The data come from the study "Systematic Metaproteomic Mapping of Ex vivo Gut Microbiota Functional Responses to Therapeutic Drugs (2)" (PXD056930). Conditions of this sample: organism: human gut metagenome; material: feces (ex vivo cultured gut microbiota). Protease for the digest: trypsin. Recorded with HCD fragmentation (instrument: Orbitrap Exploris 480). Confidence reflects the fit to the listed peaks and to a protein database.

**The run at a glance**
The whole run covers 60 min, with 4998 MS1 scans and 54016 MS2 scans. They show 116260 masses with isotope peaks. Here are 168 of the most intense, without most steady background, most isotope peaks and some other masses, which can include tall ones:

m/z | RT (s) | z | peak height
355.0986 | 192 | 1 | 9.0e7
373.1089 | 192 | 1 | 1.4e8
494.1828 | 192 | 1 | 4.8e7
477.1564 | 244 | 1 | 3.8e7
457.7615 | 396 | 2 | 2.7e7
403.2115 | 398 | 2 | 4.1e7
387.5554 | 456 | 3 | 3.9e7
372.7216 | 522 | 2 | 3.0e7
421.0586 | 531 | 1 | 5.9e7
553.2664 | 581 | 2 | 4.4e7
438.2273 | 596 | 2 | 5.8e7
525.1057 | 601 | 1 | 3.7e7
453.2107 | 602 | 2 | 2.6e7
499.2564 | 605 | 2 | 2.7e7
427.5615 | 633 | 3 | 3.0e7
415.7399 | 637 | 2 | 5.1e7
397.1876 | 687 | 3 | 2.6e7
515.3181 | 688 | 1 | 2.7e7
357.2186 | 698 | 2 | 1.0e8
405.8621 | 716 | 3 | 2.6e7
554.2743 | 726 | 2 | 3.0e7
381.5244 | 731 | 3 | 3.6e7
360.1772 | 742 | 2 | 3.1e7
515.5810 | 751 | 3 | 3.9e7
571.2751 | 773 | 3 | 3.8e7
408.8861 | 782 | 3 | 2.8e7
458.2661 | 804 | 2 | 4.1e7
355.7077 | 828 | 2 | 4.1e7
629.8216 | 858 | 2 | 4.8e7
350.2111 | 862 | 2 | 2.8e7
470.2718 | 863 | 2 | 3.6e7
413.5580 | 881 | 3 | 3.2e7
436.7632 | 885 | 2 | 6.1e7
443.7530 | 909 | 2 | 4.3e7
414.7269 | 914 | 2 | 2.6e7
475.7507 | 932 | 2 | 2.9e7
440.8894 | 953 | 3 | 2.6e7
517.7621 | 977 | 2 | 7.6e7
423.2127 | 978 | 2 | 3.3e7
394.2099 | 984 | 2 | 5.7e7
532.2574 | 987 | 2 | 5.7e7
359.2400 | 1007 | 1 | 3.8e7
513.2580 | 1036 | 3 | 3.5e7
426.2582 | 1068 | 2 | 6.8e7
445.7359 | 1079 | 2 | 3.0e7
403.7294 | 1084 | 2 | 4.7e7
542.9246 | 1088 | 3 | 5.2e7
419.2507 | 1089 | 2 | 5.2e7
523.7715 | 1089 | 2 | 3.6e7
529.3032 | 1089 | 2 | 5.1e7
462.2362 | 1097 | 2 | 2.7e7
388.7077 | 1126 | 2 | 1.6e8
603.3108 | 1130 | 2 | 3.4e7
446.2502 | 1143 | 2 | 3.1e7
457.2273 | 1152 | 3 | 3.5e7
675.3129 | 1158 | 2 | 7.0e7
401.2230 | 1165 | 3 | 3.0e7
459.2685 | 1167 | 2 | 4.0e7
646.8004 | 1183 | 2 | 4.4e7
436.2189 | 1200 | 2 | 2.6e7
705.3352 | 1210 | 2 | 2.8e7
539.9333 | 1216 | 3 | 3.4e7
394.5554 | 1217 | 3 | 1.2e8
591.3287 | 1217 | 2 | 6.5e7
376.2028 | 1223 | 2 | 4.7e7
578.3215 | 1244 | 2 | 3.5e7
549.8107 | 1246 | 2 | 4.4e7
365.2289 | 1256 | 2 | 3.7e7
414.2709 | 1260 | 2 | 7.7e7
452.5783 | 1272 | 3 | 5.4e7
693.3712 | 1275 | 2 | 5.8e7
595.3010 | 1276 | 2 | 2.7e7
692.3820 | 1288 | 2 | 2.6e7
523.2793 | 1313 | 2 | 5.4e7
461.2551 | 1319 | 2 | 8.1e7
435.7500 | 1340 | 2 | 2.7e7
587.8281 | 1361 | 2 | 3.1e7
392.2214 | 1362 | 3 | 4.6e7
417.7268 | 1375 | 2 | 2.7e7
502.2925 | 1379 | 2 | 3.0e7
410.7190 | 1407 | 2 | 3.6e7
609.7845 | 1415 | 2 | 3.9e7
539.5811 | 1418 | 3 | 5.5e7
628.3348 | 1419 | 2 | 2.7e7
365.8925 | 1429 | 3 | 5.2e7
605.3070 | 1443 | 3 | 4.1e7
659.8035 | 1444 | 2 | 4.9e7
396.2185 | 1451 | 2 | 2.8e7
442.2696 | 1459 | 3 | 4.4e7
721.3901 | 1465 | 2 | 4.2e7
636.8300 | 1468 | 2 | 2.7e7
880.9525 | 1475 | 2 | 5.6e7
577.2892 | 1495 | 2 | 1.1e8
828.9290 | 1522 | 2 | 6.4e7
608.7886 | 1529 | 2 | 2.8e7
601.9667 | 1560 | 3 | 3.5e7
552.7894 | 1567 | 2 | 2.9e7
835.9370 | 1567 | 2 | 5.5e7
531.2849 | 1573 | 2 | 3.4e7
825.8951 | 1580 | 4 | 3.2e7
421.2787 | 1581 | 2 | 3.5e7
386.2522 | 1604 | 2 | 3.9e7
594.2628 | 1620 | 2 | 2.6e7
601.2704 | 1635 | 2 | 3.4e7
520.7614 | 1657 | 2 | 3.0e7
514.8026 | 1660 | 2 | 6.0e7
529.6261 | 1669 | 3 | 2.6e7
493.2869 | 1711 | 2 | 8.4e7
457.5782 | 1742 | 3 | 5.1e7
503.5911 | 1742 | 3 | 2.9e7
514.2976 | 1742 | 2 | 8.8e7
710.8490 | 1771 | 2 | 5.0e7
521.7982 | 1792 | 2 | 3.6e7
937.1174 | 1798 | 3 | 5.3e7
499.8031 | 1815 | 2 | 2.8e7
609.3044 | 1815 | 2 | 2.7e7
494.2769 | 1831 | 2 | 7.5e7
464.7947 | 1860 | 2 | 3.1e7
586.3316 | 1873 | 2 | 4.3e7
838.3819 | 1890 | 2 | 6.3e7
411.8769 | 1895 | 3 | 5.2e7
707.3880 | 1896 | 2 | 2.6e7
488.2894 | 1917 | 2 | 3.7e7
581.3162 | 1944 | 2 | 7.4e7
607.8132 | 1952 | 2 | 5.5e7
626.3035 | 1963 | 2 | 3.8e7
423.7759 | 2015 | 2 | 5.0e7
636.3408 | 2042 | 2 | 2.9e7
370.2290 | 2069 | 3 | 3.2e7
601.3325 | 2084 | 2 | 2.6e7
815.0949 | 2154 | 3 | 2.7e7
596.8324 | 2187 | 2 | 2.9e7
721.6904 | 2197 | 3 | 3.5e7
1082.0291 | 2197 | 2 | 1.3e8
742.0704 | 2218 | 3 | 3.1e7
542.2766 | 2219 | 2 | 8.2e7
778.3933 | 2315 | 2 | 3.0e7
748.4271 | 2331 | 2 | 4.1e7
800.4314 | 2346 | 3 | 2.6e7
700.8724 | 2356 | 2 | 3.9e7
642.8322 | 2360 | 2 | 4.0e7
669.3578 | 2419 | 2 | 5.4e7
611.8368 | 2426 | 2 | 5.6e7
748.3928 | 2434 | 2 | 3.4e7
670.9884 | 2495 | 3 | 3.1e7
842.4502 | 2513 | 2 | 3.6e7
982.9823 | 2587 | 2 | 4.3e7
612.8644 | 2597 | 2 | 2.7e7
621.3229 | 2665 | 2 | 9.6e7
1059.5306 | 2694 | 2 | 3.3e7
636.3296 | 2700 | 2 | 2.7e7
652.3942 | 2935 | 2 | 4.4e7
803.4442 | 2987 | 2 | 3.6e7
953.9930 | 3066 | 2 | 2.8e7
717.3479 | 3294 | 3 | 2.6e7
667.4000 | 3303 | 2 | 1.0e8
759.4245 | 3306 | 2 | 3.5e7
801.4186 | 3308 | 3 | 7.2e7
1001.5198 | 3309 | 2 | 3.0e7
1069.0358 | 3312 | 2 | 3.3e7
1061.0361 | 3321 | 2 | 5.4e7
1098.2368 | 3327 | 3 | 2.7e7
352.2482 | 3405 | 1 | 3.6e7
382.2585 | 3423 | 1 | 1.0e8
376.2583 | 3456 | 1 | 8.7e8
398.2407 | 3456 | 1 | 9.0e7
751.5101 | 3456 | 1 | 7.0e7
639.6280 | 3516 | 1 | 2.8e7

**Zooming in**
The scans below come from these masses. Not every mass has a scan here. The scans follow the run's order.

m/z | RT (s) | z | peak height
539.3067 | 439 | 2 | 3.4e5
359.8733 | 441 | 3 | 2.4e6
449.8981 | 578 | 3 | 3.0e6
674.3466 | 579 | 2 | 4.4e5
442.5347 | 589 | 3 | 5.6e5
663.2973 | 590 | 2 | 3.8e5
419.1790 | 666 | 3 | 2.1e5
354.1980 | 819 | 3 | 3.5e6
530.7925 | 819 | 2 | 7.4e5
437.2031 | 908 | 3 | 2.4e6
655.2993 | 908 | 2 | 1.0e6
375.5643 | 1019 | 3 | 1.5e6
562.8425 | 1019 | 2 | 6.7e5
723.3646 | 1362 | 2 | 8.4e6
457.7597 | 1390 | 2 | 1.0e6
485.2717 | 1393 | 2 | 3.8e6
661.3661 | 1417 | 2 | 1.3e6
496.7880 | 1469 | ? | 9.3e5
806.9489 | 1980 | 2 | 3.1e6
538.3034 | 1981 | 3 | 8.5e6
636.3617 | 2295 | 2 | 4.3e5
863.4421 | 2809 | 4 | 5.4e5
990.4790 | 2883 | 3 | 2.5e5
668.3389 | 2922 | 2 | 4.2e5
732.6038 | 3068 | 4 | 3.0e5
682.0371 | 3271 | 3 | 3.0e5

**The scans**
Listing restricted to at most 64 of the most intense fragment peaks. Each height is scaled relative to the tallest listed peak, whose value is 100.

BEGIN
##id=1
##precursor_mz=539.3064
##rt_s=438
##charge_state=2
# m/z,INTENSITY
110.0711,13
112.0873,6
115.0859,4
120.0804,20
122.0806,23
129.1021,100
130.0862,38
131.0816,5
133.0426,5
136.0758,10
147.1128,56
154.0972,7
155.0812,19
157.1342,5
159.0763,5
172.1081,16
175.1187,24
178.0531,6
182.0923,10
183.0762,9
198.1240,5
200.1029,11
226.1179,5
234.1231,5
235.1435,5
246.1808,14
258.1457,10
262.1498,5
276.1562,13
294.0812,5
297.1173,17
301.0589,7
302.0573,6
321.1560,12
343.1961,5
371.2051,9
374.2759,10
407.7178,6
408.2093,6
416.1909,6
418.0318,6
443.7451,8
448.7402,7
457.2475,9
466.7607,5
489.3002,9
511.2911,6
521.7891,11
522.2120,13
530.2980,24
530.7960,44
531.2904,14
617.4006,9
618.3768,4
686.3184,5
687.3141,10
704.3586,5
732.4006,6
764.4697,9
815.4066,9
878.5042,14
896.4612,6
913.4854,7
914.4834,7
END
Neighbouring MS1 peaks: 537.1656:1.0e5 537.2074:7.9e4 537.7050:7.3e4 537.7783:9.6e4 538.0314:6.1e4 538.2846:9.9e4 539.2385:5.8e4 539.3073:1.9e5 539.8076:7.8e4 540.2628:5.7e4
Fragment annotation: 120.0804 (imm F) | 129.1021 (y1-18) | 130.0862 (y1-17) | 147.1128 (y1) | 172.1081 (a2) | 182.0923 (b2-18) | 183.0762 (b2-17) | 200.1029 (b2) | 246.1808 (y2) | 297.1173 (b3-17) | 343.1961 (int(DKV)) | 374.2759 (y3) | 407.7178 (b7-18(2+)) | 408.2093 (b7-17(2+)) | 457.2475 (b8-18(2+)) | 466.7607 (y8-17(2+)) | 489.3002 (y4) | 530.2980 (p-18(2+)) | 530.7960 (p-17(2+)) | 617.4006 (y5) | 686.3184 (b6-18) | 687.3141 (b6-17) | 764.4697 (y6) | 815.4066 (b7-17) | 878.5042 (y7) | 913.4854 (b8-18) | 914.4834 (b8-17)
Putative IDs:
  QANFKDKVK (prob. 0.99)

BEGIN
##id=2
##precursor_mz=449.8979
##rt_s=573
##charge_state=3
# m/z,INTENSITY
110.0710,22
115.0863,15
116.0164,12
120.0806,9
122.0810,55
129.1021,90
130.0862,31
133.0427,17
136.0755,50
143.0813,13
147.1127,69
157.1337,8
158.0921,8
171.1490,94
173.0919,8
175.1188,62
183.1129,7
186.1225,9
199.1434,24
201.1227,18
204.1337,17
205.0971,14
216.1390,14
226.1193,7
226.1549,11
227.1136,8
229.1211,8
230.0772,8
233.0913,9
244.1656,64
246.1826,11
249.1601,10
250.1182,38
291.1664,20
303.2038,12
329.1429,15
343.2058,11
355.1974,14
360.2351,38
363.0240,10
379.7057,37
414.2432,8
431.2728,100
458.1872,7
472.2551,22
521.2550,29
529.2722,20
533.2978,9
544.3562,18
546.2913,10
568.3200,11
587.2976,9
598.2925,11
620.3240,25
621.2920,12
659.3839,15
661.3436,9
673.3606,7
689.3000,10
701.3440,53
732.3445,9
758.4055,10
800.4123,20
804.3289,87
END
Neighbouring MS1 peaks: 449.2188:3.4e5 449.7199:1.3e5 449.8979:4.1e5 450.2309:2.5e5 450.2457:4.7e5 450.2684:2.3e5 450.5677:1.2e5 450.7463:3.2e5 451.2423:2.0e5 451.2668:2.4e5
Fragment annotation: 133.0427 (imm C(cam)) | 158.0921 (y1-17) | 175.1188 (y1) | 216.1390 (y4(2+)) | 227.1136 (b2-17) | 343.2058 (b3) | 360.2351 (y3) | 414.2432 (y4-17) | 431.2728 (y4) | 472.2551 (b4) | 529.2722 (b5) | 544.3562 (y5) | 659.3839 (y6) | 689.3000 (b6) | 804.3289 (b7)
Putative IDs:
  SRVEGC[Carbamidomethyl]DIAGKR (prob. 0.99)

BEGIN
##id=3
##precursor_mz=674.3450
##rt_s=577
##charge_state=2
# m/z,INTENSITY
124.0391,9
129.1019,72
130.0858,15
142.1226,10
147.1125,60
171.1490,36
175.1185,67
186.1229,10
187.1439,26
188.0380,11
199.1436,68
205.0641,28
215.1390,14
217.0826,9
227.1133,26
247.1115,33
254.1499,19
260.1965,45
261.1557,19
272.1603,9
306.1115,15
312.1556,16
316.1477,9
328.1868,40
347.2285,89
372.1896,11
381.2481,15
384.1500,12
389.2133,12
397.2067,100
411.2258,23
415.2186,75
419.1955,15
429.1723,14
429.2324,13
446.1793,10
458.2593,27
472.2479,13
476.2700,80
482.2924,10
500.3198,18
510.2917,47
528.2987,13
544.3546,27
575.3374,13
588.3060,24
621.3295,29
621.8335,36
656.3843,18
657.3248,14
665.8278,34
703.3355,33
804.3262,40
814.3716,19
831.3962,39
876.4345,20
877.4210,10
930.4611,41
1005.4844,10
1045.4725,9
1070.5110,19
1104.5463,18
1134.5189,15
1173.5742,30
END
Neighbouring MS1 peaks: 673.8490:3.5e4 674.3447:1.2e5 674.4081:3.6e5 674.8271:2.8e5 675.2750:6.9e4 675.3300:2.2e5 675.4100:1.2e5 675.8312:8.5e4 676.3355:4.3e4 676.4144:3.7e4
The same neutral mass as scan 2, in a different charge state and at about the same time. Shared peaks include that scan's b4, b7, y1 and y5.
Fragment annotation: 175.1185 (y1) | 227.1133 (b2-17) | 472.2479 (b4) | 544.3546 (y5) | 665.8278 (p-17(2+)) | 804.3262 (b7) | 876.4345 (y8) | 1005.4844 (y9) | 1045.4725 (b10) | 1104.5463 (y10) | 1173.5742 (b11)
Putative IDs:
  SRVEGC[Carbamidomethyl]DIAGKR (prob. 0.99)

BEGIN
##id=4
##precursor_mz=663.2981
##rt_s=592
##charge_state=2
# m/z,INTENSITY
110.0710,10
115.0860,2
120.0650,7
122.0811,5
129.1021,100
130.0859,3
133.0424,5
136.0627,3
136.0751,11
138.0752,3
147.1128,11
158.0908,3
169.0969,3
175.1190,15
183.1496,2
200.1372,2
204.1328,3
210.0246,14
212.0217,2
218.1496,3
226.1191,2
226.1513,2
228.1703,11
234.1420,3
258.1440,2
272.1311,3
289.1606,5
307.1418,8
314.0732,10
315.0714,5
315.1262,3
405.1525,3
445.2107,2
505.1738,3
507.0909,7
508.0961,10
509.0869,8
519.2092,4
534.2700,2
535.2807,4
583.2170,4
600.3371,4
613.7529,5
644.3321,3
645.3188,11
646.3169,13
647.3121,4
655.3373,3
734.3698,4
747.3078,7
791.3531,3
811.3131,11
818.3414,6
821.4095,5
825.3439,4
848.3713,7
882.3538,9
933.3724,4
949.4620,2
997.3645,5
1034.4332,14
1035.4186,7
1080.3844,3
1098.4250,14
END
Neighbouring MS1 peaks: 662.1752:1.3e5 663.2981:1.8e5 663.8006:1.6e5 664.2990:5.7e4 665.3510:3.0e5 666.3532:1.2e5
Fragment annotation: 129.1021 (y1-18) | 130.0859 (y1-17) | 133.0424 (imm C(cam)) | 147.1128 (y1) | 228.1703 (b2) | 258.1440 (b5(2+)) | 307.1418 (y2) | 583.2170 (y4) | 613.7529 (y10(2+)) | 811.3131 (y6) | 882.3538 (y7) | 933.3724 (y8-64) | 997.3645 (y8) | 1098.4250 (y9)
Putative IDs:
  VKTDAPMM[Oxidation]EC[Carbamidomethyl]K (prob. 0.90)
  VKTDAPM[Oxidation]MEC[Carbamidomethyl]K (prob. 0.05)
These differ only in where the modification sits.

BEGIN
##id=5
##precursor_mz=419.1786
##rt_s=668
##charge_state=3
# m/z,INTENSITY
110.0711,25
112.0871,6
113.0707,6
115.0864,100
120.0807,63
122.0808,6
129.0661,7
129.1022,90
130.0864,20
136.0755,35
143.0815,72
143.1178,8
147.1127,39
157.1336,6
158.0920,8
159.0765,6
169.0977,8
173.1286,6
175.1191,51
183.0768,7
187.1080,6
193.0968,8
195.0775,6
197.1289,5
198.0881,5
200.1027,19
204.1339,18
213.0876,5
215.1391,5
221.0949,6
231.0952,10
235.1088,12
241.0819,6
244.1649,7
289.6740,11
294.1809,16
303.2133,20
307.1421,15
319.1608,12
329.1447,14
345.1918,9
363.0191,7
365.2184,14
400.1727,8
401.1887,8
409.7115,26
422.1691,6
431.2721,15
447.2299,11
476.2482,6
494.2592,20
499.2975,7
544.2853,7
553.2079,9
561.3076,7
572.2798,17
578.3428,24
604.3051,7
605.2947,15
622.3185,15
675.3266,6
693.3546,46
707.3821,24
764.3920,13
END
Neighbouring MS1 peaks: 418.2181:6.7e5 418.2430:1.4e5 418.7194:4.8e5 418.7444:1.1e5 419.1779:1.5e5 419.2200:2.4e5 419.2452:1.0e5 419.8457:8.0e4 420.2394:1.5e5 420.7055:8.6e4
Fragment annotation: 112.0871 (imm R-17) | 129.1022 (y1-18) | 130.0864 (y1-17) | 147.1127 (y1) | 307.1421 (y2) | 422.1691 (y3) | 544.2853 (a6) | 553.2079 (y4) | 572.2798 (b6)
Putative IDs:
  ERTGAGMMDC[Carbamidomethyl]K (prob. 0.90)

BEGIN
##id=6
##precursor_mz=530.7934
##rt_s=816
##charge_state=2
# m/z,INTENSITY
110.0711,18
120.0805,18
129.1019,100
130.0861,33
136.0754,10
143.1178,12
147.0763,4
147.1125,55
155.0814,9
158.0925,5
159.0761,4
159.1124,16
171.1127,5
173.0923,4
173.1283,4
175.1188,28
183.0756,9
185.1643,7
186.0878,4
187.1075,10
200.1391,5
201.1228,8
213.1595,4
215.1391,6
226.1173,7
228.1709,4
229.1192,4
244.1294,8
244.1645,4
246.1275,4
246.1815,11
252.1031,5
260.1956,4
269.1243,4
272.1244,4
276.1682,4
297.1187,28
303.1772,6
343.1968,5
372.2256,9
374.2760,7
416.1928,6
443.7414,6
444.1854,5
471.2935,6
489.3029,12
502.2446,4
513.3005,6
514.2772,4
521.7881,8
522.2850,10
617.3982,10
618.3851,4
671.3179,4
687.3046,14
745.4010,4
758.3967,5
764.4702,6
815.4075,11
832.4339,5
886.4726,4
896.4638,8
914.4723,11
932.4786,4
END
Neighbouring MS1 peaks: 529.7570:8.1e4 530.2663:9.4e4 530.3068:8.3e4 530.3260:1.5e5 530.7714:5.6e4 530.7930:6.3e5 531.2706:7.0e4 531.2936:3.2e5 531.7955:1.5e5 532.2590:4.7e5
Relative to scan 1, the neutral mass is about 17.03 Da lighter. The peaks in common include that scan's y1, y2, y3, y4, y5 and y6. Shifted by that mass: that scan's b2 to 183.0756.
Fragment annotation: 120.0805 (imm F) | 129.1019 (y1-18) | 130.0861 (y1-17) | 147.1125 (y1) | 155.0814 (a2) | 158.0925 (int(AN-28)) | 183.0756 (b2) | 186.0878 (int(AN)) | 228.1709 (y2-18) | 244.1294 (int(KD)) | 246.1815 (y2) | 269.1243 (a3) | 276.1682 (int(FK)) | 297.1187 (b3) | 343.1968 (int(DKV)) | 372.2256 (int(KDK)) | 374.2760 (y3) | 416.1928 (a4) | 444.1854 (b4) | 471.2935 (y4-18) | 489.3029 (y4) | 521.7881 (p-18(2+)) | 522.2850 (p-17(2+)) | 617.3982 (y5) | 687.3046 (b6) | 764.4702 (y6) | 815.4075 (b7) | 886.4726 (a8) | 896.4638 (b8-18) | 914.4723 (b8)
Putative IDs:
  [Gln->pyro-Glu]-QANFKDKVK (prob. 0.99)

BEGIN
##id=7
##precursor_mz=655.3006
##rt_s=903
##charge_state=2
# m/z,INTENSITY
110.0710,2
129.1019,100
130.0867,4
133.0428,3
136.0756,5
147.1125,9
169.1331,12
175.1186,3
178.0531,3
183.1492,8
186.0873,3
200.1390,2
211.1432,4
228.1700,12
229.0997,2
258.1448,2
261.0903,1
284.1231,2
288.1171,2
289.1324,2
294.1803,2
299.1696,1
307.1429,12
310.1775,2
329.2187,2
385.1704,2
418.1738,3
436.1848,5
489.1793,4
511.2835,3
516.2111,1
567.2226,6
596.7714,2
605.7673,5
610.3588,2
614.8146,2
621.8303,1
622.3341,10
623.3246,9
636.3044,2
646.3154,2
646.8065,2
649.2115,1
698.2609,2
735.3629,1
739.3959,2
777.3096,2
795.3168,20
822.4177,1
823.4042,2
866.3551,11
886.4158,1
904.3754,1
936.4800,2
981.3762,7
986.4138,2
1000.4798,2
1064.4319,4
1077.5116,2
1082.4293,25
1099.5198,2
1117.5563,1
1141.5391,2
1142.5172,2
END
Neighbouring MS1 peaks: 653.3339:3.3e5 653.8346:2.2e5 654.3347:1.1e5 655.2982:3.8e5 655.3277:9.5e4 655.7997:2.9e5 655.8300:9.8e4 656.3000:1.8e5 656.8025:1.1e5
Against scan 4, this peptide measures about 15.99 Da lighter. Recurring here: scan 4's b2, b5(2+), y1 and y2. Moved by the same mass: that scan's y4 to 567.2226, y6 to 795.3168, y7 to 866.3551, y8 to 981.3762, y9 to 1082.4293.
Fragment annotation: 129.1019 (y1-18) | 130.0867 (y1-17) | 133.0428 (imm C(cam)) | 147.1125 (y1) | 211.1432 (b2-17) | 228.1700 (b2) | 258.1448 (b5(2+)) | 284.1231 (int(DAP)) | 288.1171 (int(TDA)) | 289.1324 (y2-18) | 307.1429 (y2) | 329.2187 (b3) | 385.1704 (int(TDAP)) | 418.1738 (y3-18) | 436.1848 (y3) | 489.1793 (int(PMME)) | 567.2226 (y4) | 605.7673 (y10(2+)) | 649.2115 (int(PMMEC[Carbamidomethyl])) | 698.2609 (y5) | 777.3096 (y6-18) | 795.3168 (y6) | 866.3551 (y7) | 981.3762 (y8) | 1082.4293 (y9)
Putative IDs:
  VKTDAPMMEC[Carbamidomethyl]K (prob. 0.99)

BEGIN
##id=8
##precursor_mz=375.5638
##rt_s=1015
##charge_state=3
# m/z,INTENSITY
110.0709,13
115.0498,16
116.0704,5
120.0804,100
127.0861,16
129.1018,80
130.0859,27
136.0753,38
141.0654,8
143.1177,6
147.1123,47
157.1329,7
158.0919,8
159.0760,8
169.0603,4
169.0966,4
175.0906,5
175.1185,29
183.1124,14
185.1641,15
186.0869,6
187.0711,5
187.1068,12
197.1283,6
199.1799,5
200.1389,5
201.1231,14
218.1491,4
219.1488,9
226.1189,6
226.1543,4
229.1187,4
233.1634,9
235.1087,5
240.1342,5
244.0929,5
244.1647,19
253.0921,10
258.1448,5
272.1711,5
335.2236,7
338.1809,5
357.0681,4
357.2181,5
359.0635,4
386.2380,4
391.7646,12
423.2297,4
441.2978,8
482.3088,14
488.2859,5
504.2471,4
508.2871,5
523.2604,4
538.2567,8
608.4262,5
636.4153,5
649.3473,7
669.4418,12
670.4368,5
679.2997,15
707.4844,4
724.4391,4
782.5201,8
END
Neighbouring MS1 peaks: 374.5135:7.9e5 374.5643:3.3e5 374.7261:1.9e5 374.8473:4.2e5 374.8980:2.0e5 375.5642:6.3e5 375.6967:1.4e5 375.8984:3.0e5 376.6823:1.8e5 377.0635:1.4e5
Fragment annotation: 115.0498 (b2) | 129.1018 (y1-18) | 130.0859 (y1-17) | 147.1123 (y1) | 244.0929 (b3) | 335.2236 (y6(2+)) | 391.7646 (y7(2+)) | 441.2978 (y8(2+)) | 669.4418 (y6) | 782.5201 (y7)
Putative IDs:
  GGEVIVRPAVK (prob. 0.98)

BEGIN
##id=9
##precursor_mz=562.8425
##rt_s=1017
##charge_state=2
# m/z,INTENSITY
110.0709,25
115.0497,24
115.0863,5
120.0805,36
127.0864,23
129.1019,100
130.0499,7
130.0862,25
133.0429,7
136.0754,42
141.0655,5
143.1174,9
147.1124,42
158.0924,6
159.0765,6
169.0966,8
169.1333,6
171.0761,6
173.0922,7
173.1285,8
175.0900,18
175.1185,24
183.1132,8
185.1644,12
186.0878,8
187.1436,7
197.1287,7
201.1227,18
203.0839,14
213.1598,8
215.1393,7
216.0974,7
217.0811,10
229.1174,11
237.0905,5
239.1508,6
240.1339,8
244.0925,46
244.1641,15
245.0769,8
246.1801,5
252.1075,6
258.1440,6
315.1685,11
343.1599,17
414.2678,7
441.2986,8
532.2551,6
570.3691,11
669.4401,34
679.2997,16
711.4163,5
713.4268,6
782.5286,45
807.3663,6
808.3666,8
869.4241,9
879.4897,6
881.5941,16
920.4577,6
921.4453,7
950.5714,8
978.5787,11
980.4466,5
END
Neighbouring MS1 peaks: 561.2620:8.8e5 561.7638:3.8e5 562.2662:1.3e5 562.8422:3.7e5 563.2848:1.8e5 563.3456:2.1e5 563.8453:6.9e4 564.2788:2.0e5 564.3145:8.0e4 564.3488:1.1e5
Same neutral mass as scan 8, in a different charge state and at about the same time. Shared peaks include that scan's b2, b3, y1, y6, y7 and y8(2+).
Fragment annotation: 115.0497 (b2) | 129.1019 (y1-18) | 130.0862 (y1-17) | 147.1124 (y1) | 216.0974 (a3) | 244.0925 (b3) | 246.1801 (y2) | 343.1599 (b4) | 414.2678 (y4) | 441.2986 (y8(2+)) | 570.3691 (y5) | 669.4401 (y6) | 711.4163 (b7) | 782.5286 (y7) | 879.4897 (b9) | 881.5941 (y8) | 950.5714 (a10) | 978.5787 (b10)
Putative IDs:
  GGEVIVRPAVK (prob. 0.99)

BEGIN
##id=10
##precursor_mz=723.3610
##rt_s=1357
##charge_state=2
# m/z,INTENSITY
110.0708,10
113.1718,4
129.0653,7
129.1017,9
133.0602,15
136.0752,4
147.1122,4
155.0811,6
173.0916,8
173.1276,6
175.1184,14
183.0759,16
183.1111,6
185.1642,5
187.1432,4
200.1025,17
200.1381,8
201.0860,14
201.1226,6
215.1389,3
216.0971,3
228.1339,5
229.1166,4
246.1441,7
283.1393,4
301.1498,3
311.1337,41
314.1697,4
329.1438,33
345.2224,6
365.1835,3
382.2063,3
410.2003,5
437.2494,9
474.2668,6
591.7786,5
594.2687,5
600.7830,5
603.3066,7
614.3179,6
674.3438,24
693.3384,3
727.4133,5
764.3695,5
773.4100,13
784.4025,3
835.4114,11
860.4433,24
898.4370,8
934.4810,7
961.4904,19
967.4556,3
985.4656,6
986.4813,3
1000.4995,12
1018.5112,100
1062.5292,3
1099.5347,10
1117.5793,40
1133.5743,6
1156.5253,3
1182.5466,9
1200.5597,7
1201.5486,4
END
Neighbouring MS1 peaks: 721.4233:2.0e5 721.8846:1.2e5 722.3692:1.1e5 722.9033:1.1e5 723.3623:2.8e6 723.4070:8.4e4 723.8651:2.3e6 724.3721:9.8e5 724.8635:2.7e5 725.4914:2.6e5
Fragment annotation: 173.0916 (a2) | 175.1184 (y1) | 183.0759 (b2-18) | 200.1025 (int(AQ)) | 200.1381 (int(QV-28)) | 201.0860 (b2) | 228.1339 (int(QV)) | 301.1498 (a3) | 311.1337 (b3-18) | 329.1438 (b3) | 345.2224 (y3) | 410.2003 (b4-18) | 474.2668 (y4) | 603.3066 (y5) | 614.3179 (y12-18(2+)) | 674.3438 (y6) | 773.4100 (y7) | 860.4433 (y8) | 961.4904 (y9) | 1000.4995 (y10-18) | 1018.5112 (y10) | 1117.5793 (y11)
Putative IDs:
  EAQVGTSVAEEAVR (prob. 0.99)

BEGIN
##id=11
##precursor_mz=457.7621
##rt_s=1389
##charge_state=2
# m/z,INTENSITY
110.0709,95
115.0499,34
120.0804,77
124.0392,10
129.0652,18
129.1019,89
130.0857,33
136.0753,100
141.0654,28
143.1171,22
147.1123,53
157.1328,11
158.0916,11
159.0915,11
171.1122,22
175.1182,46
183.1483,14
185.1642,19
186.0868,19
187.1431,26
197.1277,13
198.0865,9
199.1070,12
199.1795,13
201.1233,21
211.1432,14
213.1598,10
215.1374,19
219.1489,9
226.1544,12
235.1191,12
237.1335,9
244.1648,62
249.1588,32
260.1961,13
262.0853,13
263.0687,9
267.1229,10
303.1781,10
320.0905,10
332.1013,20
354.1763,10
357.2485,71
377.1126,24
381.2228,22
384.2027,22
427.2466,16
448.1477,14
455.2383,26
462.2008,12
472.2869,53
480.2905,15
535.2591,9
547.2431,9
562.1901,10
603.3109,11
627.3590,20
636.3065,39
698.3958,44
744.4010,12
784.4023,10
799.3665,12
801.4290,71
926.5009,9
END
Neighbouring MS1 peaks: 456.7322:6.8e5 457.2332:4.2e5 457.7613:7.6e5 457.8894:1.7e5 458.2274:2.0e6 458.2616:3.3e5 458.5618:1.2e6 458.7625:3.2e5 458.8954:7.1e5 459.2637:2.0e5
Fragment annotation: 129.1019 (y1-18) | 130.0857 (y1-17) | 143.1171 (a2) | 147.1123 (y1) | 171.1122 (b2) | 260.1961 (y2) | 357.2485 (y3) | 744.4010 (y6) | 784.4023 (y7-17) | 801.4290 (y7)
Putative IDs:
  IGNC[Carbamidomethyl]LPLK (prob. 0.99)
Apparently also in the isolation window: GGAGGM[Oxidation]DIAFVHPK (3+), giving 115.0499 (b2) | 186.0868 (b3) | 244.1648 (y2) | 381.2228 (y3) | 480.2905 (y4) | 562.1901 (b7) | 627.3590 (y5) | 698.3958 (y6) | 926.5009 (y8)

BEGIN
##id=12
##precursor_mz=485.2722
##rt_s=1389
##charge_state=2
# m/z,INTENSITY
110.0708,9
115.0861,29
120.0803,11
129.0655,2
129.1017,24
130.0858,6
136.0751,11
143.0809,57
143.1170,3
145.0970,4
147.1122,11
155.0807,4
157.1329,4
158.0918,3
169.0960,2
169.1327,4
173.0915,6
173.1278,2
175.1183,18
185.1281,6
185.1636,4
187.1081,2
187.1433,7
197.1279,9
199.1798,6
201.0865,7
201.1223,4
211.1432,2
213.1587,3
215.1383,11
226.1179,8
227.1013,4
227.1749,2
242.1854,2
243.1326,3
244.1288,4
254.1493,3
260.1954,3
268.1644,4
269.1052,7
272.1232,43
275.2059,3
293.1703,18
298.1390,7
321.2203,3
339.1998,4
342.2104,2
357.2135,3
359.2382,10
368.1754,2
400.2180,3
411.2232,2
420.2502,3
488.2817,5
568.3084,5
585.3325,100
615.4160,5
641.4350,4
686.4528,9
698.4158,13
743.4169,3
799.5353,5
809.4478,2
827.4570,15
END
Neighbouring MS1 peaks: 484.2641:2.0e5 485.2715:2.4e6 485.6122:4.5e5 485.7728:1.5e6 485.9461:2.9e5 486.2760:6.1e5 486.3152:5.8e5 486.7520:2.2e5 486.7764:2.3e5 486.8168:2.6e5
Fragment annotation: 115.0861 (a2) | 143.0809 (b2) | 157.1329 (int(AI-28)) | 158.0918 (y1-17) | 173.0915 (int(AE-28)) | 175.1183 (y1) | 185.1281 (int(AI)) | 201.0865 (int(AE)) | 211.1432 (int(IP)) | 215.1383 (int(EI-28)) | 227.1013 (int(PE)) | 243.1326 (int(EI)) | 244.1288 (a3) | 272.1232 (b3) | 293.1703 (y5(2+)) | 298.1390 (int(PEA)) | 342.2104 (y3-17) | 359.2382 (y3) | 411.2232 (int(AEIP)) | 488.2817 (y4) | 568.3084 (y5-17) | 585.3325 (y5) | 698.4158 (y6) | 809.4478 (y7-18) | 827.4570 (y7)
Putative IDs:
  AAEIPEAIR (prob. 0.99)

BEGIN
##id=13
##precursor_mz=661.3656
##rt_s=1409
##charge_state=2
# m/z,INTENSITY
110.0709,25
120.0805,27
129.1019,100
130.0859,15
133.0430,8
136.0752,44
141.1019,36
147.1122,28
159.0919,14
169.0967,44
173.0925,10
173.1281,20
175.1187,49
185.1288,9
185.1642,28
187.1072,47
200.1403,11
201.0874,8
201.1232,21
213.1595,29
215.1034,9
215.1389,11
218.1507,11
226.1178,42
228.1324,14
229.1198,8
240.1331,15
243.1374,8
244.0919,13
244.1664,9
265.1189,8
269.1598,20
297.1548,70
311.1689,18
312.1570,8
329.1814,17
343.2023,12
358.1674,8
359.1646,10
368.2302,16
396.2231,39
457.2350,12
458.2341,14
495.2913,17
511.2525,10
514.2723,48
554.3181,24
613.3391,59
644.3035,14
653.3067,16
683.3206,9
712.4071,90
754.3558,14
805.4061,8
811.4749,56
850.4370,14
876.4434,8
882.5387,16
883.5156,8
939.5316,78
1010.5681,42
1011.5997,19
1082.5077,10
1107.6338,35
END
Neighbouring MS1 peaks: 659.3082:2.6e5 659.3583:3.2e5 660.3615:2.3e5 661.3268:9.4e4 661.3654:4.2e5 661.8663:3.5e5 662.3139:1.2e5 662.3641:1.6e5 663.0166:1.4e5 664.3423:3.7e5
Fragment annotation: 175.1187 (y1) | 187.1072 (a2) | 215.1034 (b2) | 226.1178 (int(PAG)) | 228.1324 (int(GAV)) | 297.1548 (int(PAGA)) | 312.1570 (b3) | 343.2023 (y3) | 396.2231 (int(PAGAV)) | 495.2913 (int(PAGAVV)) | 511.2525 (b6) | 514.2723 (y5) | 554.3181 (y12(2+)) | 613.3391 (y6) | 712.4071 (y7) | 811.4749 (y8) | 939.5316 (y10) | 1010.5681 (y11) | 1107.6338 (y12)
Putative IDs:
  DVPAGAVVVGNPAR (prob. 0.99)

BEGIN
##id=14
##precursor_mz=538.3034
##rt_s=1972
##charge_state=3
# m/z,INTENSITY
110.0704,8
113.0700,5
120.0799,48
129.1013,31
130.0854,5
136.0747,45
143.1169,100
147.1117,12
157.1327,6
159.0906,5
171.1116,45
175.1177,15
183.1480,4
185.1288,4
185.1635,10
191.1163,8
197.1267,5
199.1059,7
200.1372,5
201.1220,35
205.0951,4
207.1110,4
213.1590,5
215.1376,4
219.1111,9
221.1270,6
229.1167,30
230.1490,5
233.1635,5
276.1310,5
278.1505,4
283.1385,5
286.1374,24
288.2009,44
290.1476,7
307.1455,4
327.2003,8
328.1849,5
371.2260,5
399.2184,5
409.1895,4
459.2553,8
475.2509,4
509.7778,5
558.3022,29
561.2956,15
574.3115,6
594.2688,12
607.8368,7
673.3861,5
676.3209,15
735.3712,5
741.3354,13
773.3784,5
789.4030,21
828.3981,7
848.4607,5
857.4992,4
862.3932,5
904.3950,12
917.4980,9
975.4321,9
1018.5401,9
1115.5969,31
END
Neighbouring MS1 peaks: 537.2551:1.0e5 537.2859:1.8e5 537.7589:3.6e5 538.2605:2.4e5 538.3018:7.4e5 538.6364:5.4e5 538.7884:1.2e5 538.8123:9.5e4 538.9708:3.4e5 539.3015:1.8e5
Fragment annotation: 143.1169 (a2) | 171.1116 (b2) | 175.1177 (y1) | 185.1635 (int(IV-28)) | 197.1267 (int(VP)) | 199.1059 (int(PT)) | 201.1220 (int(DI-28)) | 213.1590 (int(IV)) | 229.1167 (int(DI)) | 230.1490 (int(TK)) | 286.1374 (b3) | 288.2009 (y2) | 327.2003 (int(PTK)) | 328.1849 (int(VDI)) | 371.2260 (a4) | 399.2184 (b4) | 459.2553 (y8(2+)) | 509.7778 (y9(2+)) | 558.3022 (y10(2+)) | 561.2956 (y5) | 607.8368 (y11(2+)) | 676.3209 (y6) | 789.4030 (y7) | 917.4980 (y8) | 1018.5401 (y9) | 1115.5969 (y10)
Putative IDs:
  AVDIVPTKLDGTDLR (prob. 0.99)
Apparently also in the isolation window: VAYFGQMMK (2+), giving 147.1117 (y1) | 278.1505 (y2) | 409.1895 (y3) | 594.2688 (y5) | 741.3354 (y6) | 904.3950 (y7) | 975.4321 (y8)

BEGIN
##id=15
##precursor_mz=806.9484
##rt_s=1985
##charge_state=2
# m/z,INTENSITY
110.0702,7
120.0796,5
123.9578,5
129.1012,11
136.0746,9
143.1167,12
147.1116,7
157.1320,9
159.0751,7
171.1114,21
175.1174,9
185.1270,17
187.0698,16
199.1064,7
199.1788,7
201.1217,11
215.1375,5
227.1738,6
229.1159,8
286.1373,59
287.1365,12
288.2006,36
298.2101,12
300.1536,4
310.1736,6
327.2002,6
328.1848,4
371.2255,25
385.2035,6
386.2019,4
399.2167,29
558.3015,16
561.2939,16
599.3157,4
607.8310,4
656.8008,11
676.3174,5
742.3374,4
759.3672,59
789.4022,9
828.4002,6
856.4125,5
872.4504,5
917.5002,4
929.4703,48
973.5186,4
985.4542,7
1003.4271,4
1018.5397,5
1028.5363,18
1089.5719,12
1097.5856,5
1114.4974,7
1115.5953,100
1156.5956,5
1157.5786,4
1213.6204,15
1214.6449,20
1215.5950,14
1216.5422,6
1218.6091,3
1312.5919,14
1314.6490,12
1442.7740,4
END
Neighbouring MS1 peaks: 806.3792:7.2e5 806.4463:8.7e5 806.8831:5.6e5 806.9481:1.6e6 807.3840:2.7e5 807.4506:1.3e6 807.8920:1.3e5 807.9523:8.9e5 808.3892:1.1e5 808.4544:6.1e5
The same neutral mass as scan 14, in a different charge state and at about the same time. The peaks in common include scan 14's y5, y6, y7, y8, y9, y10, y10(2+) and y11(2+).
Fragment annotation: 143.1167 (a2) | 159.0751 (int(GT)) | 171.1114 (b2) | 175.1174 (y1) | 199.1064 (int(PT)) | 201.1217 (int(DI-28)) | 229.1159 (int(DI)) | 286.1373 (b3) | 288.2006 (y2) | 327.2002 (int(PTK)) | 328.1848 (int(VDI)) | 371.2255 (a4) | 386.2019 (y3-17) | 399.2167 (b4) | 558.3015 (y10(2+)) | 561.2939 (y5) | 599.3157 (y11-17(2+)) | 607.8310 (y11(2+)) | 676.3174 (y6) | 789.4022 (y7) | 917.5002 (y8) | 1018.5397 (y9) | 1097.5856 (y10-18) | 1115.5953 (y10) | 1442.7740 (y13)
Putative IDs:
  AVDIVPTKLDGTDLR (prob. 0.99)
Apparently also in the isolation window: DALPTEEEQFAAYK (2+), giving 147.1116 (y1) | 187.0698 (b2) | 300.1536 (b3) | 310.1736 (y2) | 856.4125 (y7) | 985.4542 (y8) | 1114.4974 (y9) | 1312.5919 (y11)

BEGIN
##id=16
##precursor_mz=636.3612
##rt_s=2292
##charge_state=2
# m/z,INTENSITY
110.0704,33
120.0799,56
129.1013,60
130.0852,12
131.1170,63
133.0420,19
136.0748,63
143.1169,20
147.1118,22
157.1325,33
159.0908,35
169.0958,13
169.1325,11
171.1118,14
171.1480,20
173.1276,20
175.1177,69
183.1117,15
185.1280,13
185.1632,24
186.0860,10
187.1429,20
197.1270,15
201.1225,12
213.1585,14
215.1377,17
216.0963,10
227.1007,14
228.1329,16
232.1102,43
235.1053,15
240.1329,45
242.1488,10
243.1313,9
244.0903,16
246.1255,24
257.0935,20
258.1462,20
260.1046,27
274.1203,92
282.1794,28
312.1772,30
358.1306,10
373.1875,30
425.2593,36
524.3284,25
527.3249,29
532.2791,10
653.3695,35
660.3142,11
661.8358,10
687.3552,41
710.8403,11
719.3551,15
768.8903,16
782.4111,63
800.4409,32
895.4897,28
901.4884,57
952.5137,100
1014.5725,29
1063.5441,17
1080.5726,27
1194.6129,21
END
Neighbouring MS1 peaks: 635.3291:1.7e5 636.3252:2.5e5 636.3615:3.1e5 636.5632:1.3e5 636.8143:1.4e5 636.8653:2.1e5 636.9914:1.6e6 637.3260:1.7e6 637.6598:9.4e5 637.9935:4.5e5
Fragment annotation: 133.0420 (imm C(cam)) | 175.1177 (y1) | 240.1329 (b3-18) | 258.1462 (b3) | 527.3249 (y5) | 687.3552 (y6) | 800.4409 (y7) | 901.4884 (y8) | 1014.5725 (y9)
Putative IDs:
  ASVLTLC[Carbamidomethyl]PLAAR (prob. 0.98)
Apparently also in the isolation window: IC[Carbamidomethyl]VVNGANQGLEEVLHR (3+), giving 274.1203 (b2) | 312.1772 (y2) | 373.1875 (b3) | 425.2593 (y3) | 524.3284 (y4) | 653.3695 (y5) | 782.4111 (y6) | 895.4897 (y7) | 952.5137 (y8) | 1080.5726 (y9) | 1194.6129 (y10)

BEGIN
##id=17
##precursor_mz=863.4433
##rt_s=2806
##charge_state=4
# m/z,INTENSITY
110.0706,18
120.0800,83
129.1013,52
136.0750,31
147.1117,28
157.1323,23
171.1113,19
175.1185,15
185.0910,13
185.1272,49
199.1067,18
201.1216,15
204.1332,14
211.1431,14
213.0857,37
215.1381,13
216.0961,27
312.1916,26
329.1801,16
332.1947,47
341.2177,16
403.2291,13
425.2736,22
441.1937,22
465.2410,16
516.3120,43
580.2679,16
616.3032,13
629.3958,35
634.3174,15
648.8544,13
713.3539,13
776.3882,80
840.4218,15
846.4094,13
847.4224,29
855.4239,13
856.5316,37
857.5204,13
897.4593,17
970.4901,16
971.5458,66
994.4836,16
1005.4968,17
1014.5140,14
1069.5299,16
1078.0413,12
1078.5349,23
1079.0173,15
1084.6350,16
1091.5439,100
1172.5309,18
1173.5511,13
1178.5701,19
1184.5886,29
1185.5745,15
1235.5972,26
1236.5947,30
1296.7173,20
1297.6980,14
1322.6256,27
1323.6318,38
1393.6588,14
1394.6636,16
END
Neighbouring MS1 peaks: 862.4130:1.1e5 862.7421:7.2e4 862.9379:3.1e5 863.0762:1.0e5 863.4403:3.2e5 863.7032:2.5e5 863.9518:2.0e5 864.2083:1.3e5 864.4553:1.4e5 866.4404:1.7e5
Fragment annotation: 110.0706 (imm H) | 120.0800 (imm F) | 129.1013 (y1-18) | 136.0750 (imm Y) | 147.1117 (y1) | 171.1113 (a2) | 199.1067 (b2) | 312.1916 (b3) | 341.2177 (int(GGLI)) | 425.2736 (b4) | 441.1937 (int(PDID)) | 516.3120 (y6) | 629.3958 (y7) | 648.8544 (y14(2+)) | 840.4218 (b16(2+)) | 856.5316 (y10) | 970.4901 (b18(2+)) | 971.5458 (y11) | 1005.4968 (b19-17(2+)) | 1069.5299 (b20-17(2+)) | 1078.0413 (b20(2+)) | 1078.5349 (b20(2+) isotope) | 1084.6350 (y12) | 1296.7173 (y14)
Putative IDs:
  TPLLYGGSVKPDNAHELFSQPDIDGGLIGGAALK (prob. 0.90)
Apparently also in the isolation window: ALFASGSPFAPVDFNGK (2+), giving 185.1272 (b2) | 204.1332 (y2) | 332.1947 (b3) | 403.2291 (b4) | 465.2410 (y4) | 580.2679 (y5) | 634.3174 (b7) | 776.3882 (y7) | 847.4224 (y8) | 1091.5439 (y10) | 1235.5972 (y12) | 1322.6256 (y13)

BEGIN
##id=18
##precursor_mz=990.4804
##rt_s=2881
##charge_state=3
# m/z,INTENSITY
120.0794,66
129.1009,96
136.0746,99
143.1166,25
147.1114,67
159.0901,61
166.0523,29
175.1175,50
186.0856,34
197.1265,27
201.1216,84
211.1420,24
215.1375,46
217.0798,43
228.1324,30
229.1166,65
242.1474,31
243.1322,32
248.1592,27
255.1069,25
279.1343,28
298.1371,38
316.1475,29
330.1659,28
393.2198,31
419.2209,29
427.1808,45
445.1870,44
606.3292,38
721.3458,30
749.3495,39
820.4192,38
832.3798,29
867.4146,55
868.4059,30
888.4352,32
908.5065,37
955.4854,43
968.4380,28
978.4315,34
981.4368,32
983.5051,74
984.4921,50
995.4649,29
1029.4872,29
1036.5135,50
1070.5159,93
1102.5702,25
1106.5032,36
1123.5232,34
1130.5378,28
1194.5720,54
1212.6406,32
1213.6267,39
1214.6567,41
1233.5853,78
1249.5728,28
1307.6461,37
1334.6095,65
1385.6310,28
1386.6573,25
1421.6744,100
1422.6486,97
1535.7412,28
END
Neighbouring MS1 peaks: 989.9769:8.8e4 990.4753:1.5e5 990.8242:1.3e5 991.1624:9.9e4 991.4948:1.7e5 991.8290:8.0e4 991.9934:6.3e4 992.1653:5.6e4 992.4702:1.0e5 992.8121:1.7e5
Fragment annotation: 120.0794 (imm F) | 129.1009 (y1-18) | 136.0746 (imm Y) | 147.1114 (y1) | 159.0901 (imm W) | 201.1216 (y2-17) | 867.4146 (y8) | 888.4352 (b16(2+)) | 978.4315 (y9-17) | 984.4921 (p-18(3+)) | 995.4649 (y9) | 1029.4872 (b10) | 1106.5032 (y10-17) | 1123.5232 (y10) | 1194.5720 (y11) | 1249.5728 (b12) | 1307.6461 (y12)
Putative IDs:
  SKGLEEGVDNYGWNLLAQQSGEFTQAK (prob. 0.90)
Apparently also in the isolation window: DLSELSTYSYVDNVAFR (2+), giving 175.1175 (y1) | 229.1166 (b2) | 316.1475 (b3) | 393.2198 (y3) | 445.1870 (b4) | 606.3292 (y5) | 1070.5159 (y9) | 1233.5853 (y10)

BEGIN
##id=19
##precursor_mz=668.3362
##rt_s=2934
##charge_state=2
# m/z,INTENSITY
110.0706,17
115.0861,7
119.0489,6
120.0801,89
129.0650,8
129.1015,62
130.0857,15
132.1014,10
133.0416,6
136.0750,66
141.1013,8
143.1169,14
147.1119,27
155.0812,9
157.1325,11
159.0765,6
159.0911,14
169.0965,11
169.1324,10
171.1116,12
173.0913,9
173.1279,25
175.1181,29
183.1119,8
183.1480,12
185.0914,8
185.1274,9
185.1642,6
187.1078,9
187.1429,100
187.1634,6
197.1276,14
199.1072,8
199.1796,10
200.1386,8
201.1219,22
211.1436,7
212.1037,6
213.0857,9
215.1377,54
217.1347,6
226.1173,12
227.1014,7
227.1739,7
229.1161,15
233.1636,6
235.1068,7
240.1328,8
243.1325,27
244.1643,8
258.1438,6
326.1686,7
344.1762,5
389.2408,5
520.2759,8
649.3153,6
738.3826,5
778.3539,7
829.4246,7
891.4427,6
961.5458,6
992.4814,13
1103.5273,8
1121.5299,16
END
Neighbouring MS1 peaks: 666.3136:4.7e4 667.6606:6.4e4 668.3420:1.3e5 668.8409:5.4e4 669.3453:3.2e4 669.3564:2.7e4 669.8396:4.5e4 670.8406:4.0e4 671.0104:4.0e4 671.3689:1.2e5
Fragment annotation: 129.1015 (y1-18) | 130.0857 (y1-17) | 147.1119 (y1) | 187.1429 (a2) | 197.1276 (b2-18) | 215.1377 (b2) | 258.1438 (y2-18) | 326.1686 (b3-18) | 344.1762 (b3) | 389.2408 (y3) | 520.2759 (y4) | 649.3153 (y5) | 778.3539 (y6) | 891.4427 (y7) | 992.4814 (y8) | 1103.5273 (y9-18) | 1121.5299 (y9)
Putative IDs:
  TLETLEEMLEK (prob. 0.99)

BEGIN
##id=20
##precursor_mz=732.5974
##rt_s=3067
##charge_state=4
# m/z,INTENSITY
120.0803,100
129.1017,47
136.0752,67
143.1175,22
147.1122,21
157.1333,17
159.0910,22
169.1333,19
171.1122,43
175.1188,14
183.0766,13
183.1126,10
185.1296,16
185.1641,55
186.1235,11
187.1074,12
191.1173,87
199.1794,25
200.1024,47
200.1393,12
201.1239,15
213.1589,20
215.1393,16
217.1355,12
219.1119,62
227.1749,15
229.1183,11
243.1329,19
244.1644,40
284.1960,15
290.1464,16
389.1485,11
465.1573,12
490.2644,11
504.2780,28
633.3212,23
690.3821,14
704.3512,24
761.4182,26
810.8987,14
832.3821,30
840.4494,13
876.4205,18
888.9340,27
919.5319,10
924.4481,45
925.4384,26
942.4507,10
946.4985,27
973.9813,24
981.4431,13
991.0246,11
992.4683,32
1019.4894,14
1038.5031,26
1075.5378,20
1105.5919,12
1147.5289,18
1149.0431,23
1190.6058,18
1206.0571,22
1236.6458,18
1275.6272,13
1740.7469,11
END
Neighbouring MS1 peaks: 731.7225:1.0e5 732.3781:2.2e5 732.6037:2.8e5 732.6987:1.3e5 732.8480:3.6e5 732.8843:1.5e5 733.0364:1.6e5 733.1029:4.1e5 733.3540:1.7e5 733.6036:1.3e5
Fragment annotation: 120.0803 (imm F) | 129.1017 (y1-18) | 136.0752 (imm Y) | 143.1175 (int(VA-28)) | 147.1122 (y1) | 157.1333 (int(AL-28)) | 159.0910 (imm W) | 171.1122 (int(VA)) | 185.1296 (int(AL)) | 186.1235 (int(GK)) | 187.1074 (y3-17(2+)) | 191.1173 (a2) | 200.1024 (int(AQ)) | 201.1239 (int(EV-28)) | 219.1119 (b2) | 229.1183 (int(EV)) | 284.1960 (int(VAL)) | 290.1464 (b3) | 389.1485 (int(LC[Carbamidomethyl]D)) | 465.1573 (int(DGYE)) | 504.2780 (y5) | 633.3212 (y6) | 704.3512 (y7) | 832.3821 (y14(2+)) | 888.9340 (y15(2+)) | 924.4481 (y16(2+)) | 973.9813 (y17(2+)) | 981.4431 (b9) | 1019.4894 (y9) | 1038.5031 (y18(2+)) | 1147.5289 (y10) | 1206.0571 (y21(2+)) | 1275.6272 (y11)
Putative IDs:
  AFAQVDGYEVALC[Carbamidomethyl]DIKQEWAEGGKDK (prob. 0.90)

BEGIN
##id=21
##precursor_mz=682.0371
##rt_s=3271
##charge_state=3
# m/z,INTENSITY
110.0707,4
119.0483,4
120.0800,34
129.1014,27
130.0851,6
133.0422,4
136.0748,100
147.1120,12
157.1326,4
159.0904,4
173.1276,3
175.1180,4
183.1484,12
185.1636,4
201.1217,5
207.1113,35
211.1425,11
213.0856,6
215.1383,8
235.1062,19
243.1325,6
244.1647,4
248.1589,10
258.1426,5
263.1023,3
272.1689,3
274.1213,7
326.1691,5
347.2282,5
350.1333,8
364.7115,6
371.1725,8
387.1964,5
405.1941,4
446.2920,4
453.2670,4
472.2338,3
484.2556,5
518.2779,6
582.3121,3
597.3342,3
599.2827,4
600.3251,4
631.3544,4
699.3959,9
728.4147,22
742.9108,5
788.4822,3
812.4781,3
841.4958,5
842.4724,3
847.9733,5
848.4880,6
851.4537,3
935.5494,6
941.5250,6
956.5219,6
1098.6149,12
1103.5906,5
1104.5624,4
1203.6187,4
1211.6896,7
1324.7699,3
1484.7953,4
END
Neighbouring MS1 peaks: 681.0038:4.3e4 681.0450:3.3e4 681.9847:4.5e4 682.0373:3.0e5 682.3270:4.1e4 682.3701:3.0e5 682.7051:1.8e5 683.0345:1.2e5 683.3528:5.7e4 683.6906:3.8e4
Fragment annotation: 120.0800 (imm F) | 129.1014 (y1-18) | 130.0851 (y1-17) | 133.0422 (imm C(cam)) | 136.0748 (imm Y) | 147.1120 (y1) | 173.1276 (int(VT-28)) | 183.1484 (int(PL-28)) | 201.1217 (int(VT)) | 207.1113 (a2) | 211.1425 (int(PL)) | 213.0856 (int(DP)) | 215.1383 (y4-17(2+)) | 235.1062 (b2) | 248.1589 (y2) | 263.1023 (int(FD)) | 274.1213 (int(LC[Carbamidomethyl])) | 326.1691 (int(DPL)) | 347.2282 (y3) | 350.1333 (b3) | 371.1725 (int(PLC[Carbamidomethyl])) | 446.2920 (y4) | 484.2556 (int(PLC[Carbamidomethyl]L)) | 742.9108 (y12(2+)) | 788.4822 (y7) | 847.9733 (y14(2+)) | 935.5494 (y8) | 1098.6149 (y9) | 1211.6896 (y10) | 1324.7699 (y11) | 1484.7953 (y12)
Putative IDs:
  YADPLC[Carbamidomethyl]LLYFDKVVVTK (prob. 0.90)
Apparently also in the isolation window: VKVGDTVIEFDLPLLEEK (3+), giving 405.1941 (y3) | 518.2779 (y4) | 699.3959 (b7) | 728.4147 (y6) | 812.4781 (b8) | 841.4958 (y7) | 941.5250 (b9) | 956.5219 (y8) | 1103.5906 (y9) | 1203.6187 (b11)

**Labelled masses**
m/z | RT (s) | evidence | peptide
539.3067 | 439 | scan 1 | QANFKDKVK
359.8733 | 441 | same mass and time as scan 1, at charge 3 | QANFKDKVK
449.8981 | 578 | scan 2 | SRVEGC[Carbamidomethyl]DIAGKR
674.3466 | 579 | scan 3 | SRVEGC[Carbamidomethyl]DIAGKR
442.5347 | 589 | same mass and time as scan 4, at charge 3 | VKTDAPMM[Oxidation]EC[Carbamidomethyl]K (site uncertain)
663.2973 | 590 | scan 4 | VKTDAPMM[Oxidation]EC[Carbamidomethyl]K (site uncertain)
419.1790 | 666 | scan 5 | ERTGAGMMDC[Carbamidomethyl]K
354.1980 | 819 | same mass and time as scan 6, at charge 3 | [Gln->pyro-Glu]-QANFKDKVK
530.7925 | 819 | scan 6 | [Gln->pyro-Glu]-QANFKDKVK
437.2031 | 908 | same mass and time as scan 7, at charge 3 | VKTDAPMMEC[Carbamidomethyl]K
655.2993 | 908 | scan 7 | VKTDAPMMEC[Carbamidomethyl]K
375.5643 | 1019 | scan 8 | GGEVIVRPAVK
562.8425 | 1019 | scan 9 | GGEVIVRPAVK
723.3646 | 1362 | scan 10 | EAQVGTSVAEEAVR
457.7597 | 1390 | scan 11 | IGNC[Carbamidomethyl]LPLK
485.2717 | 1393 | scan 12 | AAEIPEAIR
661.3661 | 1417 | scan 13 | DVPAGAVVVGNPAR
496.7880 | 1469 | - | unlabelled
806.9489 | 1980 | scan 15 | AVDIVPTKLDGTDLR
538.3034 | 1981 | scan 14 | AVDIVPTKLDGTDLR
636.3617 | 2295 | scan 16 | ASVLTLC[Carbamidomethyl]PLAAR
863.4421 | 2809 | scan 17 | TPLLYGGSVKPDNAHELFSQPDIDGGLIGGAALK
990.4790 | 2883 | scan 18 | SKGLEEGVDNYGWNLLAQQSGEFTQAK
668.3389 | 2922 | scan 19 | TLETLEEMLEK
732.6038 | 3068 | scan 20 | AFAQVDGYEVALC[Carbamidomethyl]DIKQEWAEGGKDK
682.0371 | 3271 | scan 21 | YADPLC[Carbamidomethyl]LLYFDKVVVTK